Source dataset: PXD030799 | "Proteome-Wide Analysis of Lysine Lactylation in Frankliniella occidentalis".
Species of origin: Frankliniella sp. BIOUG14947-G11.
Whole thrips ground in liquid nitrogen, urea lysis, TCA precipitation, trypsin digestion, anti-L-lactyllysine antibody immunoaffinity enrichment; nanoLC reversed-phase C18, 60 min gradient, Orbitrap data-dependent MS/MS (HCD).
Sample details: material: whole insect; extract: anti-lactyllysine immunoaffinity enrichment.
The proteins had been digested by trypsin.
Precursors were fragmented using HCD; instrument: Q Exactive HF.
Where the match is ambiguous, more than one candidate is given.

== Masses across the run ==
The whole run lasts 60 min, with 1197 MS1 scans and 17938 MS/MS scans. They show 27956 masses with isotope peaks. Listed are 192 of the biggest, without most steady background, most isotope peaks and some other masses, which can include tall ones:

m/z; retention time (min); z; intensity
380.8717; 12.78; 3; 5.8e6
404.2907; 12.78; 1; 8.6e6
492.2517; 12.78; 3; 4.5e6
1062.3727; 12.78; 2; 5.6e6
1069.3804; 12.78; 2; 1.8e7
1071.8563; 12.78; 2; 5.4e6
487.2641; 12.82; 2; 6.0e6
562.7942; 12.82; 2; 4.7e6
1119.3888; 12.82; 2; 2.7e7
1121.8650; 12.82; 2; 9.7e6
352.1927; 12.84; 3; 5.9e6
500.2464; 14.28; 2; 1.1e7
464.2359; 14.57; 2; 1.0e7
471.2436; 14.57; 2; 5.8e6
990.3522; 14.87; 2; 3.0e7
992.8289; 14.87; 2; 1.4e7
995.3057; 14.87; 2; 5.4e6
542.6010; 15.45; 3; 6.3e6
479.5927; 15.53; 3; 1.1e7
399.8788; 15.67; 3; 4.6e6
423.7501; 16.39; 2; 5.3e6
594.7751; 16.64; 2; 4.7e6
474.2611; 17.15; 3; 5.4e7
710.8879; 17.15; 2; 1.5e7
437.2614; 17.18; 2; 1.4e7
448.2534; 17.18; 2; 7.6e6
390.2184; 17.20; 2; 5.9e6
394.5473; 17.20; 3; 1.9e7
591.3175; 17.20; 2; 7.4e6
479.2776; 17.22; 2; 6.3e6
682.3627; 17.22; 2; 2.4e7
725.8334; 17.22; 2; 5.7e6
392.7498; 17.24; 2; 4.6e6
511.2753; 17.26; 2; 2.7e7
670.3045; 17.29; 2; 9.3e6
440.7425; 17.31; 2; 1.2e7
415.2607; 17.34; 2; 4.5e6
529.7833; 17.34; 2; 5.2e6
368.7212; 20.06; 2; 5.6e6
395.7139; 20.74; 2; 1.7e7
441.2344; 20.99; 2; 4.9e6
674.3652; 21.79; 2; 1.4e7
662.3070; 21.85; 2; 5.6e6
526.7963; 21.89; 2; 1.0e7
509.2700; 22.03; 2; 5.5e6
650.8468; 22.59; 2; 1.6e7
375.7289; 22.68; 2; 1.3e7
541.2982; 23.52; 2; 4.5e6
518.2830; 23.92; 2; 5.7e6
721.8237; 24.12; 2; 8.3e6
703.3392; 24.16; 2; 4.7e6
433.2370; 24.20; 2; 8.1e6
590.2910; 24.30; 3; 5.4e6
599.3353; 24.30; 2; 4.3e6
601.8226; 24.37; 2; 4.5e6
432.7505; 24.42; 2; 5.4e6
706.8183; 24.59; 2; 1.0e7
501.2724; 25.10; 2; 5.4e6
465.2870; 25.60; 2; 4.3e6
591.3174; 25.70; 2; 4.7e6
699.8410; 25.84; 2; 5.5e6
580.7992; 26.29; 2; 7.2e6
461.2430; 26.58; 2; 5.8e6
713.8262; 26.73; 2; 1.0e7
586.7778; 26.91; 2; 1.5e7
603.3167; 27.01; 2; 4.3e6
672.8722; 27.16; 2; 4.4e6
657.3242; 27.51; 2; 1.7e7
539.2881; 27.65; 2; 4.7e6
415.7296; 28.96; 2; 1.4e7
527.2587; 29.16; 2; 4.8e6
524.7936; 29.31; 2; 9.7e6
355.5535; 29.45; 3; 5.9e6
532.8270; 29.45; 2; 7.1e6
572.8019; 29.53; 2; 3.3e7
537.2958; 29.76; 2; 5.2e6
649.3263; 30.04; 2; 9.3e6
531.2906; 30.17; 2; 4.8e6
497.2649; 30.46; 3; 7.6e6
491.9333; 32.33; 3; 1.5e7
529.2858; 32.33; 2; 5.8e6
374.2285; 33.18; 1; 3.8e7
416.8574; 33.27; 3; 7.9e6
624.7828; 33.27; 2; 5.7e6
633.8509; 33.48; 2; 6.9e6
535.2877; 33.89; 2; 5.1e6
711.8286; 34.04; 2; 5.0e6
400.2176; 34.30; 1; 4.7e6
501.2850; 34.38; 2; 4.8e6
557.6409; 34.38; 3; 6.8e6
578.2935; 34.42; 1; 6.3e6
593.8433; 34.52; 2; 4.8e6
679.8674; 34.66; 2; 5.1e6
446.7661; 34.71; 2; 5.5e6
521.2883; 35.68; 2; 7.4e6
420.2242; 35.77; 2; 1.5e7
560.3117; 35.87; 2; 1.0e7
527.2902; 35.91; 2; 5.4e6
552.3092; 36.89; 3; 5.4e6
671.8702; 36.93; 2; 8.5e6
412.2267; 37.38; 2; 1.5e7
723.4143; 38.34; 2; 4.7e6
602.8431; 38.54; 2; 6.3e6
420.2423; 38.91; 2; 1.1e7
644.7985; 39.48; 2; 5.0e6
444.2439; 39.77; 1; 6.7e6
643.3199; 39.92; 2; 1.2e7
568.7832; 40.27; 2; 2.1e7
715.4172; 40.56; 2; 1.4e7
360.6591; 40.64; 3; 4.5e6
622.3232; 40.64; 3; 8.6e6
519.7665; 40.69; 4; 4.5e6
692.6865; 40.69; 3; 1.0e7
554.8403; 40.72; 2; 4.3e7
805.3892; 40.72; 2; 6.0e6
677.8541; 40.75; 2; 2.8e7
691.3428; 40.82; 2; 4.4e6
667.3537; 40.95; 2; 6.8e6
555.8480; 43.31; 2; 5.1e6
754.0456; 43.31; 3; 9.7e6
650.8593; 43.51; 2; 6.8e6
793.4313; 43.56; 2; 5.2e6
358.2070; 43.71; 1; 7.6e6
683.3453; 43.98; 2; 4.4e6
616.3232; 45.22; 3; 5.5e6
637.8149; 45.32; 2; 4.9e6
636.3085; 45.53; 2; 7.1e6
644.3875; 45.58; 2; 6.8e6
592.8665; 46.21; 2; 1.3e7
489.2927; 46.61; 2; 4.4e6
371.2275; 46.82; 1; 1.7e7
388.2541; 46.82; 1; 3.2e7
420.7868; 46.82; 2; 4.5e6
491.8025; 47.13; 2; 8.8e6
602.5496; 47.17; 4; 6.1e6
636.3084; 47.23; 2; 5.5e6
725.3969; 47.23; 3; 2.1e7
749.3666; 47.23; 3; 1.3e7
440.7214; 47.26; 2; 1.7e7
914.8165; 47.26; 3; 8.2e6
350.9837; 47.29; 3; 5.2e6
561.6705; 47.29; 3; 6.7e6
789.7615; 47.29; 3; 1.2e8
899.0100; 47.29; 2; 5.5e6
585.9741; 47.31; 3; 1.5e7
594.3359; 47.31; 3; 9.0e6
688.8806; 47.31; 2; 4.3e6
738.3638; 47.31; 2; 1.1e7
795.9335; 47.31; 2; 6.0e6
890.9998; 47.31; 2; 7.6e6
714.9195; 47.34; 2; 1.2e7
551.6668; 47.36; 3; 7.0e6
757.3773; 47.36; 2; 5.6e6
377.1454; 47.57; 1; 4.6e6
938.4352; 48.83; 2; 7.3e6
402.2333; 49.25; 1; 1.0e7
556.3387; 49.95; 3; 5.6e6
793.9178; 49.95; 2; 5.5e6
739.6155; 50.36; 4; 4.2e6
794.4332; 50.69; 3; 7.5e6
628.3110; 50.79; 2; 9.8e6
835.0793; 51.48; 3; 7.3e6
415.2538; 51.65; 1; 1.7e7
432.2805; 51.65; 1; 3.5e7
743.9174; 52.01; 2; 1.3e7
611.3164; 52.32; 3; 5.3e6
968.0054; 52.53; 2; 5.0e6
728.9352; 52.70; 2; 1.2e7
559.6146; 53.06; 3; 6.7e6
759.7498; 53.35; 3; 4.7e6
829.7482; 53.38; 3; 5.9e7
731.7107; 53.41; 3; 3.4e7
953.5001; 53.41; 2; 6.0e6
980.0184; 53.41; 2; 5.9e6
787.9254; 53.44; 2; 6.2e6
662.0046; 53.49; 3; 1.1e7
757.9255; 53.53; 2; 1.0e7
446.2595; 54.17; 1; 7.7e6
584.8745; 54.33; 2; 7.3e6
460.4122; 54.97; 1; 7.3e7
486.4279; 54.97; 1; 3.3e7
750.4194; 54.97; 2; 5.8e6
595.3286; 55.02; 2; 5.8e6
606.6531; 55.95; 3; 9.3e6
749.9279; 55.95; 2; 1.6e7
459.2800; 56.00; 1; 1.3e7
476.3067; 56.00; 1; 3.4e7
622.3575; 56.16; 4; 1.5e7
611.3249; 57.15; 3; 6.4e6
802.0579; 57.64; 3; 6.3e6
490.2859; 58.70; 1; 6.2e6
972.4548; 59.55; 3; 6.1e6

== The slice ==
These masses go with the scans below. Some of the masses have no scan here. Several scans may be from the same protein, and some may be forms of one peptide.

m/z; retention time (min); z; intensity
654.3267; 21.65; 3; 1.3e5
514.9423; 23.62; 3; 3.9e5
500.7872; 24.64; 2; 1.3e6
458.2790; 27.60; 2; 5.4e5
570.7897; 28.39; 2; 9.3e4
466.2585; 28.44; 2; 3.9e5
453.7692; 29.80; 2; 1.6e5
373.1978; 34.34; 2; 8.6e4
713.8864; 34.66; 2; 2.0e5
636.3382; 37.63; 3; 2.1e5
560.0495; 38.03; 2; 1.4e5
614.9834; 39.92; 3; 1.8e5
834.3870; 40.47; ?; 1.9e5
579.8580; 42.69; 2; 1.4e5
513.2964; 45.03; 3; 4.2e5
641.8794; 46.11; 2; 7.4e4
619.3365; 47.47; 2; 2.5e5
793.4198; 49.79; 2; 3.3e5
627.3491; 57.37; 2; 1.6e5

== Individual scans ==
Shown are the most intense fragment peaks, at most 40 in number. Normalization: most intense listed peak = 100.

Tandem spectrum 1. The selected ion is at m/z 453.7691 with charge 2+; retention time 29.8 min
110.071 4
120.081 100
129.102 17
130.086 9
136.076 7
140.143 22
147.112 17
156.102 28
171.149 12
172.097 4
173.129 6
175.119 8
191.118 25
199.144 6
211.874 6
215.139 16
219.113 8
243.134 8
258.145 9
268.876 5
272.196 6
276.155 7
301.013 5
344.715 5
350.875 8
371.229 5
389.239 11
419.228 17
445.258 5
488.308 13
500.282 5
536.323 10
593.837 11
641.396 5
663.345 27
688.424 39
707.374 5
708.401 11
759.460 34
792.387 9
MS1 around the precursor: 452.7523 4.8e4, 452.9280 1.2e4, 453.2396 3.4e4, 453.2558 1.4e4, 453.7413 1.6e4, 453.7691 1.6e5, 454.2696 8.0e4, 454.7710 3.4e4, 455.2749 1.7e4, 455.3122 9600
Hits:
#1 FAK[+72.0211]VIEK | 90%
From: carnitine O-palmitoyltransferase (LOC113203404, A0A6J1RYJ7, Frankliniella occidentalis)
Explained peaks: 120.081 -> imm(F); 129.102 -> y1-H2O; 130.086 -> y1-NH3; 147.112 -> y1; 191.118 -> a2; 215.139 -> int(IE-CO); 219.113 -> b2; 243.134 -> int(IE); 258.145 -> y2-H2O; 276.155 -> y2; 344.715 -> y5^2; 371.229 -> y3-H2O; 389.239 -> y3; 419.228 -> b3; 445.258 -> p-NH3^2; 488.308 -> y4; 500.282 -> b4-H2O; 688.424 -> y5; 759.460 -> y6

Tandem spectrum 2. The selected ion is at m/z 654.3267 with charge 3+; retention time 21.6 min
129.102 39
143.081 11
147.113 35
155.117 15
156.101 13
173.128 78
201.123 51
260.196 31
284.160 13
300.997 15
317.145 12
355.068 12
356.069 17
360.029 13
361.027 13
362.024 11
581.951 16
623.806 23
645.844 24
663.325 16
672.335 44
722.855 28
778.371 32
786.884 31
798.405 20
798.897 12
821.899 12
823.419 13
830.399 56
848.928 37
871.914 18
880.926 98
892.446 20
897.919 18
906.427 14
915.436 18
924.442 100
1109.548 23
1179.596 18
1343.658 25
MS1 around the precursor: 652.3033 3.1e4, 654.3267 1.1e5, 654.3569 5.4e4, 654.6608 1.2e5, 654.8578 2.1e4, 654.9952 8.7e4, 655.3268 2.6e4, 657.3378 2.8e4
Hits:
#1 LSTSQTPHGQTTK[+72.0211]M[+15.9949]DLK | 75%
From: carnitine O-palmitoyltransferase (LOC113203404, A0A6J1RYJ7, Frankliniella occidentalis), if the peptide is right
Explained peaks: 129.102 -> y1-H2O; 147.113 -> y1; 173.128 -> a2; 201.123 -> b2; 260.196 -> y2; 284.160 -> b3-H2O; 317.145 -> int(TSQ); 623.806 -> y10^2; 663.325 -> y11-H2O^2; 672.335 -> y11^2; 722.855 -> y12^2; 778.371 -> y13-NH3^2; 786.884 -> y13^2; 798.405 -> y14-CH4SO^2; 823.419 -> y6; 830.399 -> y14^2; 848.928 -> y15-CH4SO^2; 871.914 -> y15-H2O^2; 880.926 -> y15^2; 892.446 -> y16-CH4SO^2; 915.436 -> y16-H2O^2; 924.442 -> y16^2; 1109.548 -> y9; 1343.658 -> y11

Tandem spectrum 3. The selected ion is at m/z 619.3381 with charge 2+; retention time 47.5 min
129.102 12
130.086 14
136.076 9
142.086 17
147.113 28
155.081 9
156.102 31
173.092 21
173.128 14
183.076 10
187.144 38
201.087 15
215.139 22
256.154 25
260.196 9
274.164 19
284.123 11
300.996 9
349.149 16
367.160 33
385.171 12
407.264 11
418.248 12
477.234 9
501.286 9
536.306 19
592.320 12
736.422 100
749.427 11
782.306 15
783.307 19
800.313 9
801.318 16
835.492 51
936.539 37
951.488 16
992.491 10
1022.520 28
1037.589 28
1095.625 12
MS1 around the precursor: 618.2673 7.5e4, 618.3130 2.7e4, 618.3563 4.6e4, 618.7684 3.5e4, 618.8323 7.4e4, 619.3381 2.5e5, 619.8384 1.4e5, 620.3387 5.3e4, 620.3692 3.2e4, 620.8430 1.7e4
Hits:
#1 EATTVK[+72.0211]EFLK | 90%
From: 60S acidic ribosomal protein P0 (LOC113202923, A0A6J1RW12, Frankliniella occidentalis)
Explained peaks: 129.102 -> y1-H2O; 130.086 -> y1-NH3; 147.113 -> y1; 173.092 -> a2; 183.076 -> b2-H2O; 201.087 -> b2; 260.196 -> y2; 284.123 -> b3-H2O; 385.171 -> b4-H2O; 407.264 -> y3; 418.248 -> y6^2; 477.234 -> int(K[+72.0211]EF); 536.306 -> y4; 736.422 -> y5; 835.492 -> y6; 936.539 -> y7; 1037.589 -> y8

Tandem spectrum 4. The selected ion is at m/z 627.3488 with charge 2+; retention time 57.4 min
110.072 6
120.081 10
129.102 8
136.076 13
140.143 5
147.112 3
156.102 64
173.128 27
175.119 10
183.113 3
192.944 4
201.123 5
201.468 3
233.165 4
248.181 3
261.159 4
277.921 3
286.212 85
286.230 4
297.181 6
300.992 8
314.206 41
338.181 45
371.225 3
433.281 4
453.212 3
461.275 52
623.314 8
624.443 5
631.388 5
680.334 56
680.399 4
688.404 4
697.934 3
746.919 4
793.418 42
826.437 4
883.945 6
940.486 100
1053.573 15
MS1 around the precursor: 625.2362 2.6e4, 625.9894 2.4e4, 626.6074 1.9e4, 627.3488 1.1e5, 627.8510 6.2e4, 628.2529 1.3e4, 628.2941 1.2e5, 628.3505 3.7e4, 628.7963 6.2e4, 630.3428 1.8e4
Hits:
#1 K[+72.0211]LFIGGLDYR | 90%
From: Heterogeneous nuclear ribonucleoprotein 87F isoform X1 (LOC113207835, A0A9C6U863, Frankliniella occidentalis)
Explained peaks: 120.081 -> imm(F); 136.076 -> imm(Y); 173.128 -> a1; 175.119 -> y1; 233.165 -> int(LF-CO); 261.159 -> int(LF); 286.212 -> a2; 297.181 -> b2-NH3; 314.206 -> b2; 338.181 -> y2; 433.281 -> a3; 453.212 -> y3; 461.275 -> b3; 623.314 -> y5; 680.334 -> y6; 688.404 -> b6; 793.418 -> y7; 940.486 -> y8; 1053.573 -> y9

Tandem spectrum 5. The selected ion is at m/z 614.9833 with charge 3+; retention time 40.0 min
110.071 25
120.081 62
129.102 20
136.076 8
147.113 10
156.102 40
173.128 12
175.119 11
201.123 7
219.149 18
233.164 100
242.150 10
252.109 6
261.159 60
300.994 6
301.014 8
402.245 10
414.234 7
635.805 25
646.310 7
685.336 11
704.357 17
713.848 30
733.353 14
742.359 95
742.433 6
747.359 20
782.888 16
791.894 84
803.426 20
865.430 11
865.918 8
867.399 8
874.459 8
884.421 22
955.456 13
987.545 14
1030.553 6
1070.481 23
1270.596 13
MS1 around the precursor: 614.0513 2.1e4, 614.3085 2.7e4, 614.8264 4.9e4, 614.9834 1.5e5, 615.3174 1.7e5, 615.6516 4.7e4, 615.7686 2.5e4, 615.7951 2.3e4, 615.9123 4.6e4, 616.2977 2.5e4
Hits:
#1 LFVGGVK[+72.0211]DAHTEDNLR | 90%
From: Heterogeneous nuclear ribonucleoprotein 87F isoform X1 (LOC113207835, A0A9C6U863, Frankliniella occidentalis)
Explained peaks: 110.071 -> imm(H); 120.081 -> imm(F); 175.119 -> y1; 233.164 -> a2; 261.159 -> b2; 402.245 -> y3; 414.234 -> int(GGVK[+72.0211]); 635.805 -> y10^2; 646.310 -> y5; 685.336 -> y11^2; 713.848 -> y12^2; 733.353 -> y13-H2O^2; 742.359 -> y13^2; 747.359 -> y6; 782.888 -> y14-H2O^2; 791.894 -> y14^2; 865.430 -> y15^2; 867.399 -> y7-NH3; 884.421 -> y7; 955.456 -> y8; 1070.481 -> y9; 1270.596 -> y10

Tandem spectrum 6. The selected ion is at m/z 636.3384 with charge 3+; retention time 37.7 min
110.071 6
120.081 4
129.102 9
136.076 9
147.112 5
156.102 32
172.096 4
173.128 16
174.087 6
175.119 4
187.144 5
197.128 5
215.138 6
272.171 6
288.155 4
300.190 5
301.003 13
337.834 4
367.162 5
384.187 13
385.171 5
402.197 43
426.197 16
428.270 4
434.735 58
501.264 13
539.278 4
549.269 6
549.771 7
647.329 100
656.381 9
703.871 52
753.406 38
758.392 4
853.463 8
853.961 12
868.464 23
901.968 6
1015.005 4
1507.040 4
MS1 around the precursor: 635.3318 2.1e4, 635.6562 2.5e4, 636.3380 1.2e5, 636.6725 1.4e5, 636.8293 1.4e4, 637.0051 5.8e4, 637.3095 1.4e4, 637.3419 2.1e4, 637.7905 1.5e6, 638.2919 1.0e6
Hits:
#1 NSK[+72.0211]VLPVGGDPDVERPR | 90%
From: Microsomal glutathione S-transferase 1 (LOC113209697, A0A6J1SQF9, Frankliniella occidentalis)
Explained peaks: 174.087 -> a2; 175.119 -> y1; 197.128 -> int(PV); 272.171 -> y2; 288.155 -> int(SK[+72.0211]); 300.190 -> int(K[+72.0211]V); 384.187 -> b3-H2O; 385.171 -> b3-NH3; 402.197 -> b3; 426.197 -> int(PVGGD); 428.270 -> y3; 434.735 -> y7^2; 501.264 -> b4; 549.269 -> y10^2; 549.771 -> y10^2+i; 647.329 -> y12^2; 656.381 -> y5; 703.871 -> y13^2; 753.406 -> y14^2; 853.463 -> y15^2; 853.961 -> y15^2+i; 868.464 -> y7

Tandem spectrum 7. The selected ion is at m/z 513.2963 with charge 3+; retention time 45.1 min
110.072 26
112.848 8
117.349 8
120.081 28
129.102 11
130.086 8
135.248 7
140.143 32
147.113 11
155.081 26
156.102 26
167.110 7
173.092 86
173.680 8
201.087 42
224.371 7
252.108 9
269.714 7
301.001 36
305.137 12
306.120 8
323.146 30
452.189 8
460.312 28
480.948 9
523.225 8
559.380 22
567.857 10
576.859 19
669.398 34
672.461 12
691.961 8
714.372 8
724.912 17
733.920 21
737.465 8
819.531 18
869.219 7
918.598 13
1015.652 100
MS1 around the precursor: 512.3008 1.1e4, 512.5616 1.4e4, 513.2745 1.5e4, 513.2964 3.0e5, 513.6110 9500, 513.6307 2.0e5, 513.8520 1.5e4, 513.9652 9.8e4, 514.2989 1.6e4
Hits:
#1 AEANHPVFLVK[+72.0211]LK | 85%
From: Obscurin (KUF71_003942, A0AAE1GX65, Frankliniella fusca)
Explained peaks: 110.072 -> imm(H); 120.081 -> imm(F); 129.102 -> y1-H2O; 130.086 -> y1-NH3; 147.113 -> y1; 173.092 -> a2; 201.087 -> b2; 252.108 -> int(NH); 323.146 -> int(ANH); 452.189 -> int(EANH); 460.312 -> y3; 523.225 -> b5; 559.380 -> y4; 576.859 -> y9^2; 669.398 -> y11^2; 672.461 -> y5; 724.912 -> y12-H2O^2; 733.920 -> y12^2; 819.531 -> y6; 918.598 -> y7; 1015.652 -> y8

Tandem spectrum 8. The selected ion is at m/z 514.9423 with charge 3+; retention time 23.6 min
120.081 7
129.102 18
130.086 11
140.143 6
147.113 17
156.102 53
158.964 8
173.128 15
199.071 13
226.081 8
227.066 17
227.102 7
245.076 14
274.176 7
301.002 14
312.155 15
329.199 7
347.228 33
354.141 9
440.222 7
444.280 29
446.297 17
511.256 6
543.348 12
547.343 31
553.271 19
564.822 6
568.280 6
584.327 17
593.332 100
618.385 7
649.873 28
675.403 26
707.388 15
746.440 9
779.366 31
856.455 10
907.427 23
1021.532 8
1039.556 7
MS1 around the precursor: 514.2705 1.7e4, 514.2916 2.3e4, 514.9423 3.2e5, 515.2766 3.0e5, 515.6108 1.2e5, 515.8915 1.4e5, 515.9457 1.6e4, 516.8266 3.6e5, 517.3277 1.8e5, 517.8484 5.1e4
Hits:
#1 EDIGRPEAGATVK[+72.0211]K | 90%
From: Heterogeneous nuclear ribonucleoprotein 87F isoform X1 (LOC113207835, A0A9C6U863, Frankliniella occidentalis)
Explained peaks: 129.102 -> y1-H2O; 130.086 -> y1-NH3; 147.113 -> y1; 227.066 -> b2-H2O; 227.102 -> int(PE); 245.076 -> b2; 274.176 -> y4^2; 329.199 -> y6-H2O^2; 347.228 -> y2; 440.222 -> int(GRPE); 446.297 -> y3; 547.343 -> y4; 553.271 -> b5-H2O; 564.822 -> y10^2; 584.327 -> y11-H2O^2; 593.332 -> y11^2; 618.385 -> y5; 649.873 -> y12^2; 675.403 -> y6; 707.388 -> y13^2; 746.440 -> y7; 779.366 -> b7-H2O; 907.427 -> b9-H2O

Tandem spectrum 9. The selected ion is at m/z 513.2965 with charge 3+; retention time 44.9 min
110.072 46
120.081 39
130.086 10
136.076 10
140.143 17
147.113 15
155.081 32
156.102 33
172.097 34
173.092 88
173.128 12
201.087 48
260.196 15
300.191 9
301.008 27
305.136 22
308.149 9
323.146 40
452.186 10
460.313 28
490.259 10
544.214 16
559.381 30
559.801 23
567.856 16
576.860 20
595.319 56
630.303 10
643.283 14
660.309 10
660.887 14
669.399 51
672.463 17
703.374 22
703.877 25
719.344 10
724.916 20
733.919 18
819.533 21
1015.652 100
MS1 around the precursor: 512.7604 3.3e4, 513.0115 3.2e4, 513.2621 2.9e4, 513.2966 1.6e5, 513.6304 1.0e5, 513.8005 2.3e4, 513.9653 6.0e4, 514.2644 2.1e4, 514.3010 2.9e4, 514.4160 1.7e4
The same precursor as scan 7 and at about the same time. Shared peaks include scan 7's y3, y4, y5, y6, y8, y9^2, y11^2 and y12^2.
Hits:
#1 AEANHPVFLVK[+72.0211]LK | 90%
From: Obscurin (KUF71_003942, A0AAE1GX65, Frankliniella fusca)
Explained peaks: 110.072 -> imm(H); 120.081 -> imm(F); 130.086 -> y1-NH3; 147.113 -> y1; 173.092 -> a2; 201.087 -> b2; 260.196 -> y2; 300.191 -> int(VK[+72.0211]); 323.146 -> int(ANH); 452.186 -> int(EANH); 460.313 -> y3; 559.381 -> y4; 576.860 -> y9^2; 660.887 -> y11-NH3^2; 669.399 -> y11^2; 672.463 -> y5; 719.344 -> b7; 724.916 -> y12-H2O^2; 733.919 -> y12^2; 819.533 -> y6; 1015.652 -> y8

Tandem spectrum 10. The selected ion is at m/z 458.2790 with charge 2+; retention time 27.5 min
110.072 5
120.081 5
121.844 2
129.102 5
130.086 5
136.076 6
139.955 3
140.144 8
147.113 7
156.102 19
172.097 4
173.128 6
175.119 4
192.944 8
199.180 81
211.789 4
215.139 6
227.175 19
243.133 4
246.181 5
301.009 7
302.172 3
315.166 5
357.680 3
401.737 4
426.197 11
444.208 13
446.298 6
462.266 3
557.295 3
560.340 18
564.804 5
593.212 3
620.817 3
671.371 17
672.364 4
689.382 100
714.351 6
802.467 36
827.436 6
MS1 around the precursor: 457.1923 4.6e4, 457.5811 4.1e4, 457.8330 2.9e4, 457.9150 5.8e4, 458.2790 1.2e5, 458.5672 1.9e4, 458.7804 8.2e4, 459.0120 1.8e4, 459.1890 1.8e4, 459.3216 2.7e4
Hits:
#1 LLENK[+72.0211]VK | 90%
From: 60S acidic ribosomal protein P0 (LOC113202923, A0A6J1RW12, Frankliniella occidentalis)
Explained peaks: 129.102 -> y1-H2O; 130.086 -> y1-NH3; 147.113 -> y1; 199.180 -> a2; 215.139 -> int(LE-CO); 227.175 -> b2; 243.133 -> int(LE); 246.181 -> y2; 315.166 -> int(NK[+72.0211]); 401.737 -> y6^2; 426.197 -> int(ENK[+72.0211]-H2O); 444.208 -> int(ENK[+72.0211]); 446.298 -> y3; 557.295 -> int(LENK[+72.0211]); 560.340 -> y4; 671.371 -> y5-H2O; 689.382 -> y5; 802.467 -> y6

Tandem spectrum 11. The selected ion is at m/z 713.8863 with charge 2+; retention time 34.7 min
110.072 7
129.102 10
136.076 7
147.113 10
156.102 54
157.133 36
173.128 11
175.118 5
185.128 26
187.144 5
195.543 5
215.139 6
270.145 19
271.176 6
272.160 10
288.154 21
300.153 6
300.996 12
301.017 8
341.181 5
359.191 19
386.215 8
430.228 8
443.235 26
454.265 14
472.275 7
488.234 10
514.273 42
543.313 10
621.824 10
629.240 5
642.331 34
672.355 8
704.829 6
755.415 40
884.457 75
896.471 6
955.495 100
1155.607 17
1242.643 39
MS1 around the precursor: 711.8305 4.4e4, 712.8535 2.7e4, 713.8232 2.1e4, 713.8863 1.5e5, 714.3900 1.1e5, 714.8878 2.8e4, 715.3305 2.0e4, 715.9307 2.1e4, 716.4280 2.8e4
Hits:
#1 AISK[+72.0211]AELQAGGGPR | 90%
From: Heterogeneous nuclear ribonucleoprotein 87F isoform X1 (LOC113207835, A0A9C6U863, Frankliniella occidentalis)
Explained peaks: 157.133 -> a2; 175.118 -> y1; 185.128 -> b2; 270.145 -> int(SK[+72.0211]-H2O); 272.160 -> b3; 288.154 -> int(SK[+72.0211]); 341.181 -> int(SK[+72.0211]A-H2O); 359.191 -> int(SK[+72.0211]A); 386.215 -> y4; 443.235 -> y5; 454.265 -> b4-H2O; 472.275 -> b4; 488.234 -> int(SK[+72.0211]AE); 514.273 -> y6; 543.313 -> b5; 621.824 -> y12^2; 642.331 -> y7; 672.355 -> b6; 755.415 -> y8; 884.457 -> y9; 896.471 -> b8-NH3; 955.495 -> y10; 1155.607 -> b12; 1242.643 -> y12

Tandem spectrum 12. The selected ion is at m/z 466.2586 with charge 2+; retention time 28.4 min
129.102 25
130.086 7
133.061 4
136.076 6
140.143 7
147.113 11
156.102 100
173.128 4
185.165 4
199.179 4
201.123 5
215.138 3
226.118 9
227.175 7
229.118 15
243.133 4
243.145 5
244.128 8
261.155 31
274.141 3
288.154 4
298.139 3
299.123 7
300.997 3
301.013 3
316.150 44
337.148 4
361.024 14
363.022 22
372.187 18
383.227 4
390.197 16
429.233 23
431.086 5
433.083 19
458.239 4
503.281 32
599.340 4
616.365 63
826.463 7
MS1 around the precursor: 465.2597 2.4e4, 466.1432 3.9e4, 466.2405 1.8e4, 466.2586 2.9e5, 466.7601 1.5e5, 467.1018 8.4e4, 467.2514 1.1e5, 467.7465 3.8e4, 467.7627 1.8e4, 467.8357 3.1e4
Hits:
#1 DK[+72.0211]LLENK | 90%
From: 60S acidic ribosomal protein P0 (LOC113202923, A0A6J1RW12, Frankliniella occidentalis)
Explained peaks: 129.102 -> y1-H2O; 130.086 -> y1-NH3; 147.113 -> y1; 199.179 -> int(LL-CO); 215.138 -> int(LE-CO); 227.175 -> int(LL); 243.133 -> int(LE); 243.145 -> y2-H2O; 244.128 -> y2-NH3; 261.155 -> y2; 288.154 -> a2; 298.139 -> b2-H2O; 299.123 -> b2-NH3; 316.150 -> b2; 372.187 -> y3-H2O; 390.197 -> y3; 429.233 -> b3; 503.281 -> y4; 599.340 -> y5-NH3; 616.365 -> y5

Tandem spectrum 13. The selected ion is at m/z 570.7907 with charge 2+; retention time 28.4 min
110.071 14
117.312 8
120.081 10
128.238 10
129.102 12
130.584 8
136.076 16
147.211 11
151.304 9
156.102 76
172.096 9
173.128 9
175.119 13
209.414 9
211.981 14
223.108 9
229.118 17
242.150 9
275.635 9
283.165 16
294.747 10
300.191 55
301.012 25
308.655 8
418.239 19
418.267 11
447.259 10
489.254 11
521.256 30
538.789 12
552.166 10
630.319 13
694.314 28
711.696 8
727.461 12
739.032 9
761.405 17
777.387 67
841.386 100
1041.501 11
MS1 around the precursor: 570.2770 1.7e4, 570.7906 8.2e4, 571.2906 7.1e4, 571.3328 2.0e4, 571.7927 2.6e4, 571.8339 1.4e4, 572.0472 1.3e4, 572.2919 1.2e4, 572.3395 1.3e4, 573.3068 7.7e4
Hits:
#1 VK[+72.0211]FM[+15.9949]EGVSR | 90%
From: 60S acidic ribosomal protein P0 (LOC113202923, A0A6J1RW12, Frankliniella occidentalis)
Explained peaks: 120.081 -> imm(F); 175.119 -> y1; 283.165 -> b2-NH3; 300.191 -> b2; 418.239 -> y4; 447.259 -> b3; 489.254 -> y8-CH4SO^2; 521.256 -> y8^2; 538.789 -> p-CH4SO^2; 630.319 -> y6-CH4SO; 694.314 -> y6; 777.387 -> y7-CH4SO; 841.386 -> y7; 1041.501 -> y8

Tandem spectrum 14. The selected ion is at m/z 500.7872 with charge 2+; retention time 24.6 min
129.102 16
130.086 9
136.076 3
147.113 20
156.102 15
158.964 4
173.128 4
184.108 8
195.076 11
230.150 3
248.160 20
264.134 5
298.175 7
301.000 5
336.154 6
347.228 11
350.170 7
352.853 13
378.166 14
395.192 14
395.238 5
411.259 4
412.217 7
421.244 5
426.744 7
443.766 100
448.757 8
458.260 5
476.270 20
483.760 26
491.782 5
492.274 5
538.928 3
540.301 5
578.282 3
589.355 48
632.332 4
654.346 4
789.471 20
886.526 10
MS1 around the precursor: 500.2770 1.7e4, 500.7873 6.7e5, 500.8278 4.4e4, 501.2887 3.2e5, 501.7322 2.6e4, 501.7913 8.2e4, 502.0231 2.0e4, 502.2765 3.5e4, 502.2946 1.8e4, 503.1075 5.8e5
Hits:
#1 NPK[+72.0211]IEVTK | 90%
From: N-acyl-aliphatic-L-amino acid amidohydrolase (LOC113214887, A0A6J1TEN9, Frankliniella occidentalis)
Explained peaks: 129.102 -> y1-H2O; 130.086 -> y1-NH3; 147.113 -> y1; 184.108 -> a2; 195.076 -> b2-NH3; 230.150 -> y2-H2O; 248.160 -> y2; 298.175 -> int(PK[+72.0211]); 347.228 -> y3; 395.192 -> b3-NH3; 395.238 -> y6^2; 411.259 -> int(PK[+72.0211]I); 412.217 -> b3; 443.766 -> y7^2; 458.260 -> y4-H2O; 476.270 -> y4; 491.782 -> p-H2O^2; 492.274 -> p-NH3^2; 540.301 -> int(PK[+72.0211]IE); 589.355 -> y5; 654.346 -> b5; 789.471 -> y6; 886.526 -> y7

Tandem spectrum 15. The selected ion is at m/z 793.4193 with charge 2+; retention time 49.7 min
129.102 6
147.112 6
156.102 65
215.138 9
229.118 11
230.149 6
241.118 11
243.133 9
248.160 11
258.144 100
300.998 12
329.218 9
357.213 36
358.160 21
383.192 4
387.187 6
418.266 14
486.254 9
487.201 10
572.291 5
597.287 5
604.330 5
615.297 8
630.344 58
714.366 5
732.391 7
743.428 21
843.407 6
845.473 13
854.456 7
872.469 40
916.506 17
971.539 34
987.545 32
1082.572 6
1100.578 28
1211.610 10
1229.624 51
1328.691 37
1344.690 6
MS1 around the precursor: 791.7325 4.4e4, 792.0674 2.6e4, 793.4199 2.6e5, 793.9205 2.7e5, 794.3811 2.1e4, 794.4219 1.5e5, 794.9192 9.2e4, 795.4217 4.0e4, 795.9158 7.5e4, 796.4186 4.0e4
Hits:
#1 GK[+72.0211]VEEVELPDGITK | 90%
From: type I protein arginine methyltransferase (LOC113211097, A0A6J1SV28, Frankliniella occidentalis)
Explained peaks: 129.102 -> y1-H2O; 147.112 -> y1; 215.138 -> int(IT); 229.118 -> int(VE); 230.149 -> a2; 241.118 -> b2-NH3; 243.133 -> int(EL); 248.160 -> y2; 258.144 -> b2; 329.218 -> a3; 357.213 -> b3; 358.160 -> int(VEE); 383.192 -> int(LPDG); 387.187 -> int(DGIT); 418.266 -> y4; 486.254 -> b4; 487.201 -> int(EEVE); 597.287 -> b5-H2O; 615.297 -> b5; 630.344 -> y6; 714.366 -> b6; 743.428 -> y7; 843.407 -> b7; 854.456 -> y8-H2O; 872.469 -> y8; 971.539 -> y9; 1082.572 -> y10-H2O; 1100.578 -> y10; 1211.610 -> y11-H2O; 1229.624 -> y11; 1328.691 -> y12

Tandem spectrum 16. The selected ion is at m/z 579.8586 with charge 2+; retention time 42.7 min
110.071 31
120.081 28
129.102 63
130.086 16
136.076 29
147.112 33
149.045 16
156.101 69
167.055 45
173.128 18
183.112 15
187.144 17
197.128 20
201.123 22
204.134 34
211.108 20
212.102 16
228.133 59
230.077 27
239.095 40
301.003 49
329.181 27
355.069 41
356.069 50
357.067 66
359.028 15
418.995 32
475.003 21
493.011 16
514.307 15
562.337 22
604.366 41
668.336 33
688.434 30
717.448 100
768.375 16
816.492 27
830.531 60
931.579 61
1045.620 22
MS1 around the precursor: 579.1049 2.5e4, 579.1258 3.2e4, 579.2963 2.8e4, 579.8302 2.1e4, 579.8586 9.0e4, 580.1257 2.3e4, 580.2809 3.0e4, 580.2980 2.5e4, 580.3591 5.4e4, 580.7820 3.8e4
Hits:
#1 LNTLLK[+72.0211]TVGK | 90%
From: Saccharopine dehydrogenase-like oxidoreductase (LOC113213949, A0A6J1T6T5, Frankliniella occidentalis)
Explained peaks: 129.102 -> y1-H2O; 130.086 -> y1-NH3; 147.112 -> y1; 204.134 -> y2; 211.108 -> b2-NH3; 228.133 -> b2; 329.181 -> b3; 514.307 -> y9-H2O^2; 604.366 -> y5; 717.448 -> y6; 830.531 -> y7; 931.579 -> y8; 1045.620 -> y9

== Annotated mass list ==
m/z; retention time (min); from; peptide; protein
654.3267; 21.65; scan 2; LSTSQTPHGQTTK[+72.0211]M[+15.9949]DLK (uncertain); carnitine O-palmitoyltransferase (A0A6J1RYJ7), if the peptide is right
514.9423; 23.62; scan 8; EDIGRPEAGATVK[+72.0211]K; Heterogeneous nuclear ribonucleoprotein 87F isoform X1 (A0A9C6U863)
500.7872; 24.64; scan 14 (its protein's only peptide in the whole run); NPK[+72.0211]IEVTK; N-acyl-aliphatic-L-amino acid amidohydrolase (A0A6J1TEN9) (rests on one peptide)
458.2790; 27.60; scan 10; LLENK[+72.0211]VK; 60S acidic ribosomal protein P0 (A0A6J1RW12)
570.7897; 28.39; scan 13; VK[+72.0211]FM[+15.9949]EGVSR; 60S acidic ribosomal protein P0 (A0A6J1RW12)
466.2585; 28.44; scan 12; DK[+72.0211]LLENK; 60S acidic ribosomal protein P0 (A0A6J1RW12)
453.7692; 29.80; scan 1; FAK[+72.0211]VIEK; carnitine O-palmitoyltransferase (A0A6J1RYJ7)
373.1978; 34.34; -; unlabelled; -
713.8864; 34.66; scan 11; AISK[+72.0211]AELQAGGGPR; Heterogeneous nuclear ribonucleoprotein 87F isoform X1 (A0A9C6U863)
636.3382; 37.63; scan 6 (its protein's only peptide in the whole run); NSK[+72.0211]VLPVGGDPDVERPR; Microsomal glutathione S-transferase 1 (A0A6J1SQF9) (rests on one peptide)
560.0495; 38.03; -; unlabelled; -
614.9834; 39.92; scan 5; LFVGGVK[+72.0211]DAHTEDNLR; Heterogeneous nuclear ribonucleoprotein 87F isoform X1 (A0A9C6U863)
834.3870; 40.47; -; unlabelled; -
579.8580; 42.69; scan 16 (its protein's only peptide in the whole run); LNTLLK[+72.0211]TVGK; Saccharopine dehydrogenase-like oxidoreductase (A0A6J1T6T5) (rests on one peptide)
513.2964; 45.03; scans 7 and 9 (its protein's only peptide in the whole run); AEANHPVFLVK[+72.0211]LK; Obscurin (A0AAE1GX65) (rests on one peptide)
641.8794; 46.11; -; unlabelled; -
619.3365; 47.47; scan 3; EATTVK[+72.0211]EFLK; 60S acidic ribosomal protein P0 (A0A6J1RW12)
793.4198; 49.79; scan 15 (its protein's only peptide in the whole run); GK[+72.0211]VEEVELPDGITK; type I protein arginine methyltransferase (A0A6J1SV28) (rests on one peptide)
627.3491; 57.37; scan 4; K[+72.0211]LFIGGLDYR; Heterogeneous nuclear ribonucleoprotein 87F isoform X1 (A0A9C6U863)

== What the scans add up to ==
- Scans 3, 10, 12 and 13: 4 peptides of 60S acidic ribosomal protein P0 (LOC113202923, A0A6J1RW12, Frankliniella occidentalis). These scans cover residues 100-108, 213-221 and 261-270 of its 314 residues.
- Scans 4, 5, 8 and 11: 4 peptides of Heterogeneous nuclear ribonucleoprotein 87F isoform X1 (LOC113207835, A0A9C6U863, Frankliniella occidentalis). These scans cover residues 16-25, 94-123 and 181-194 of its 331 residues.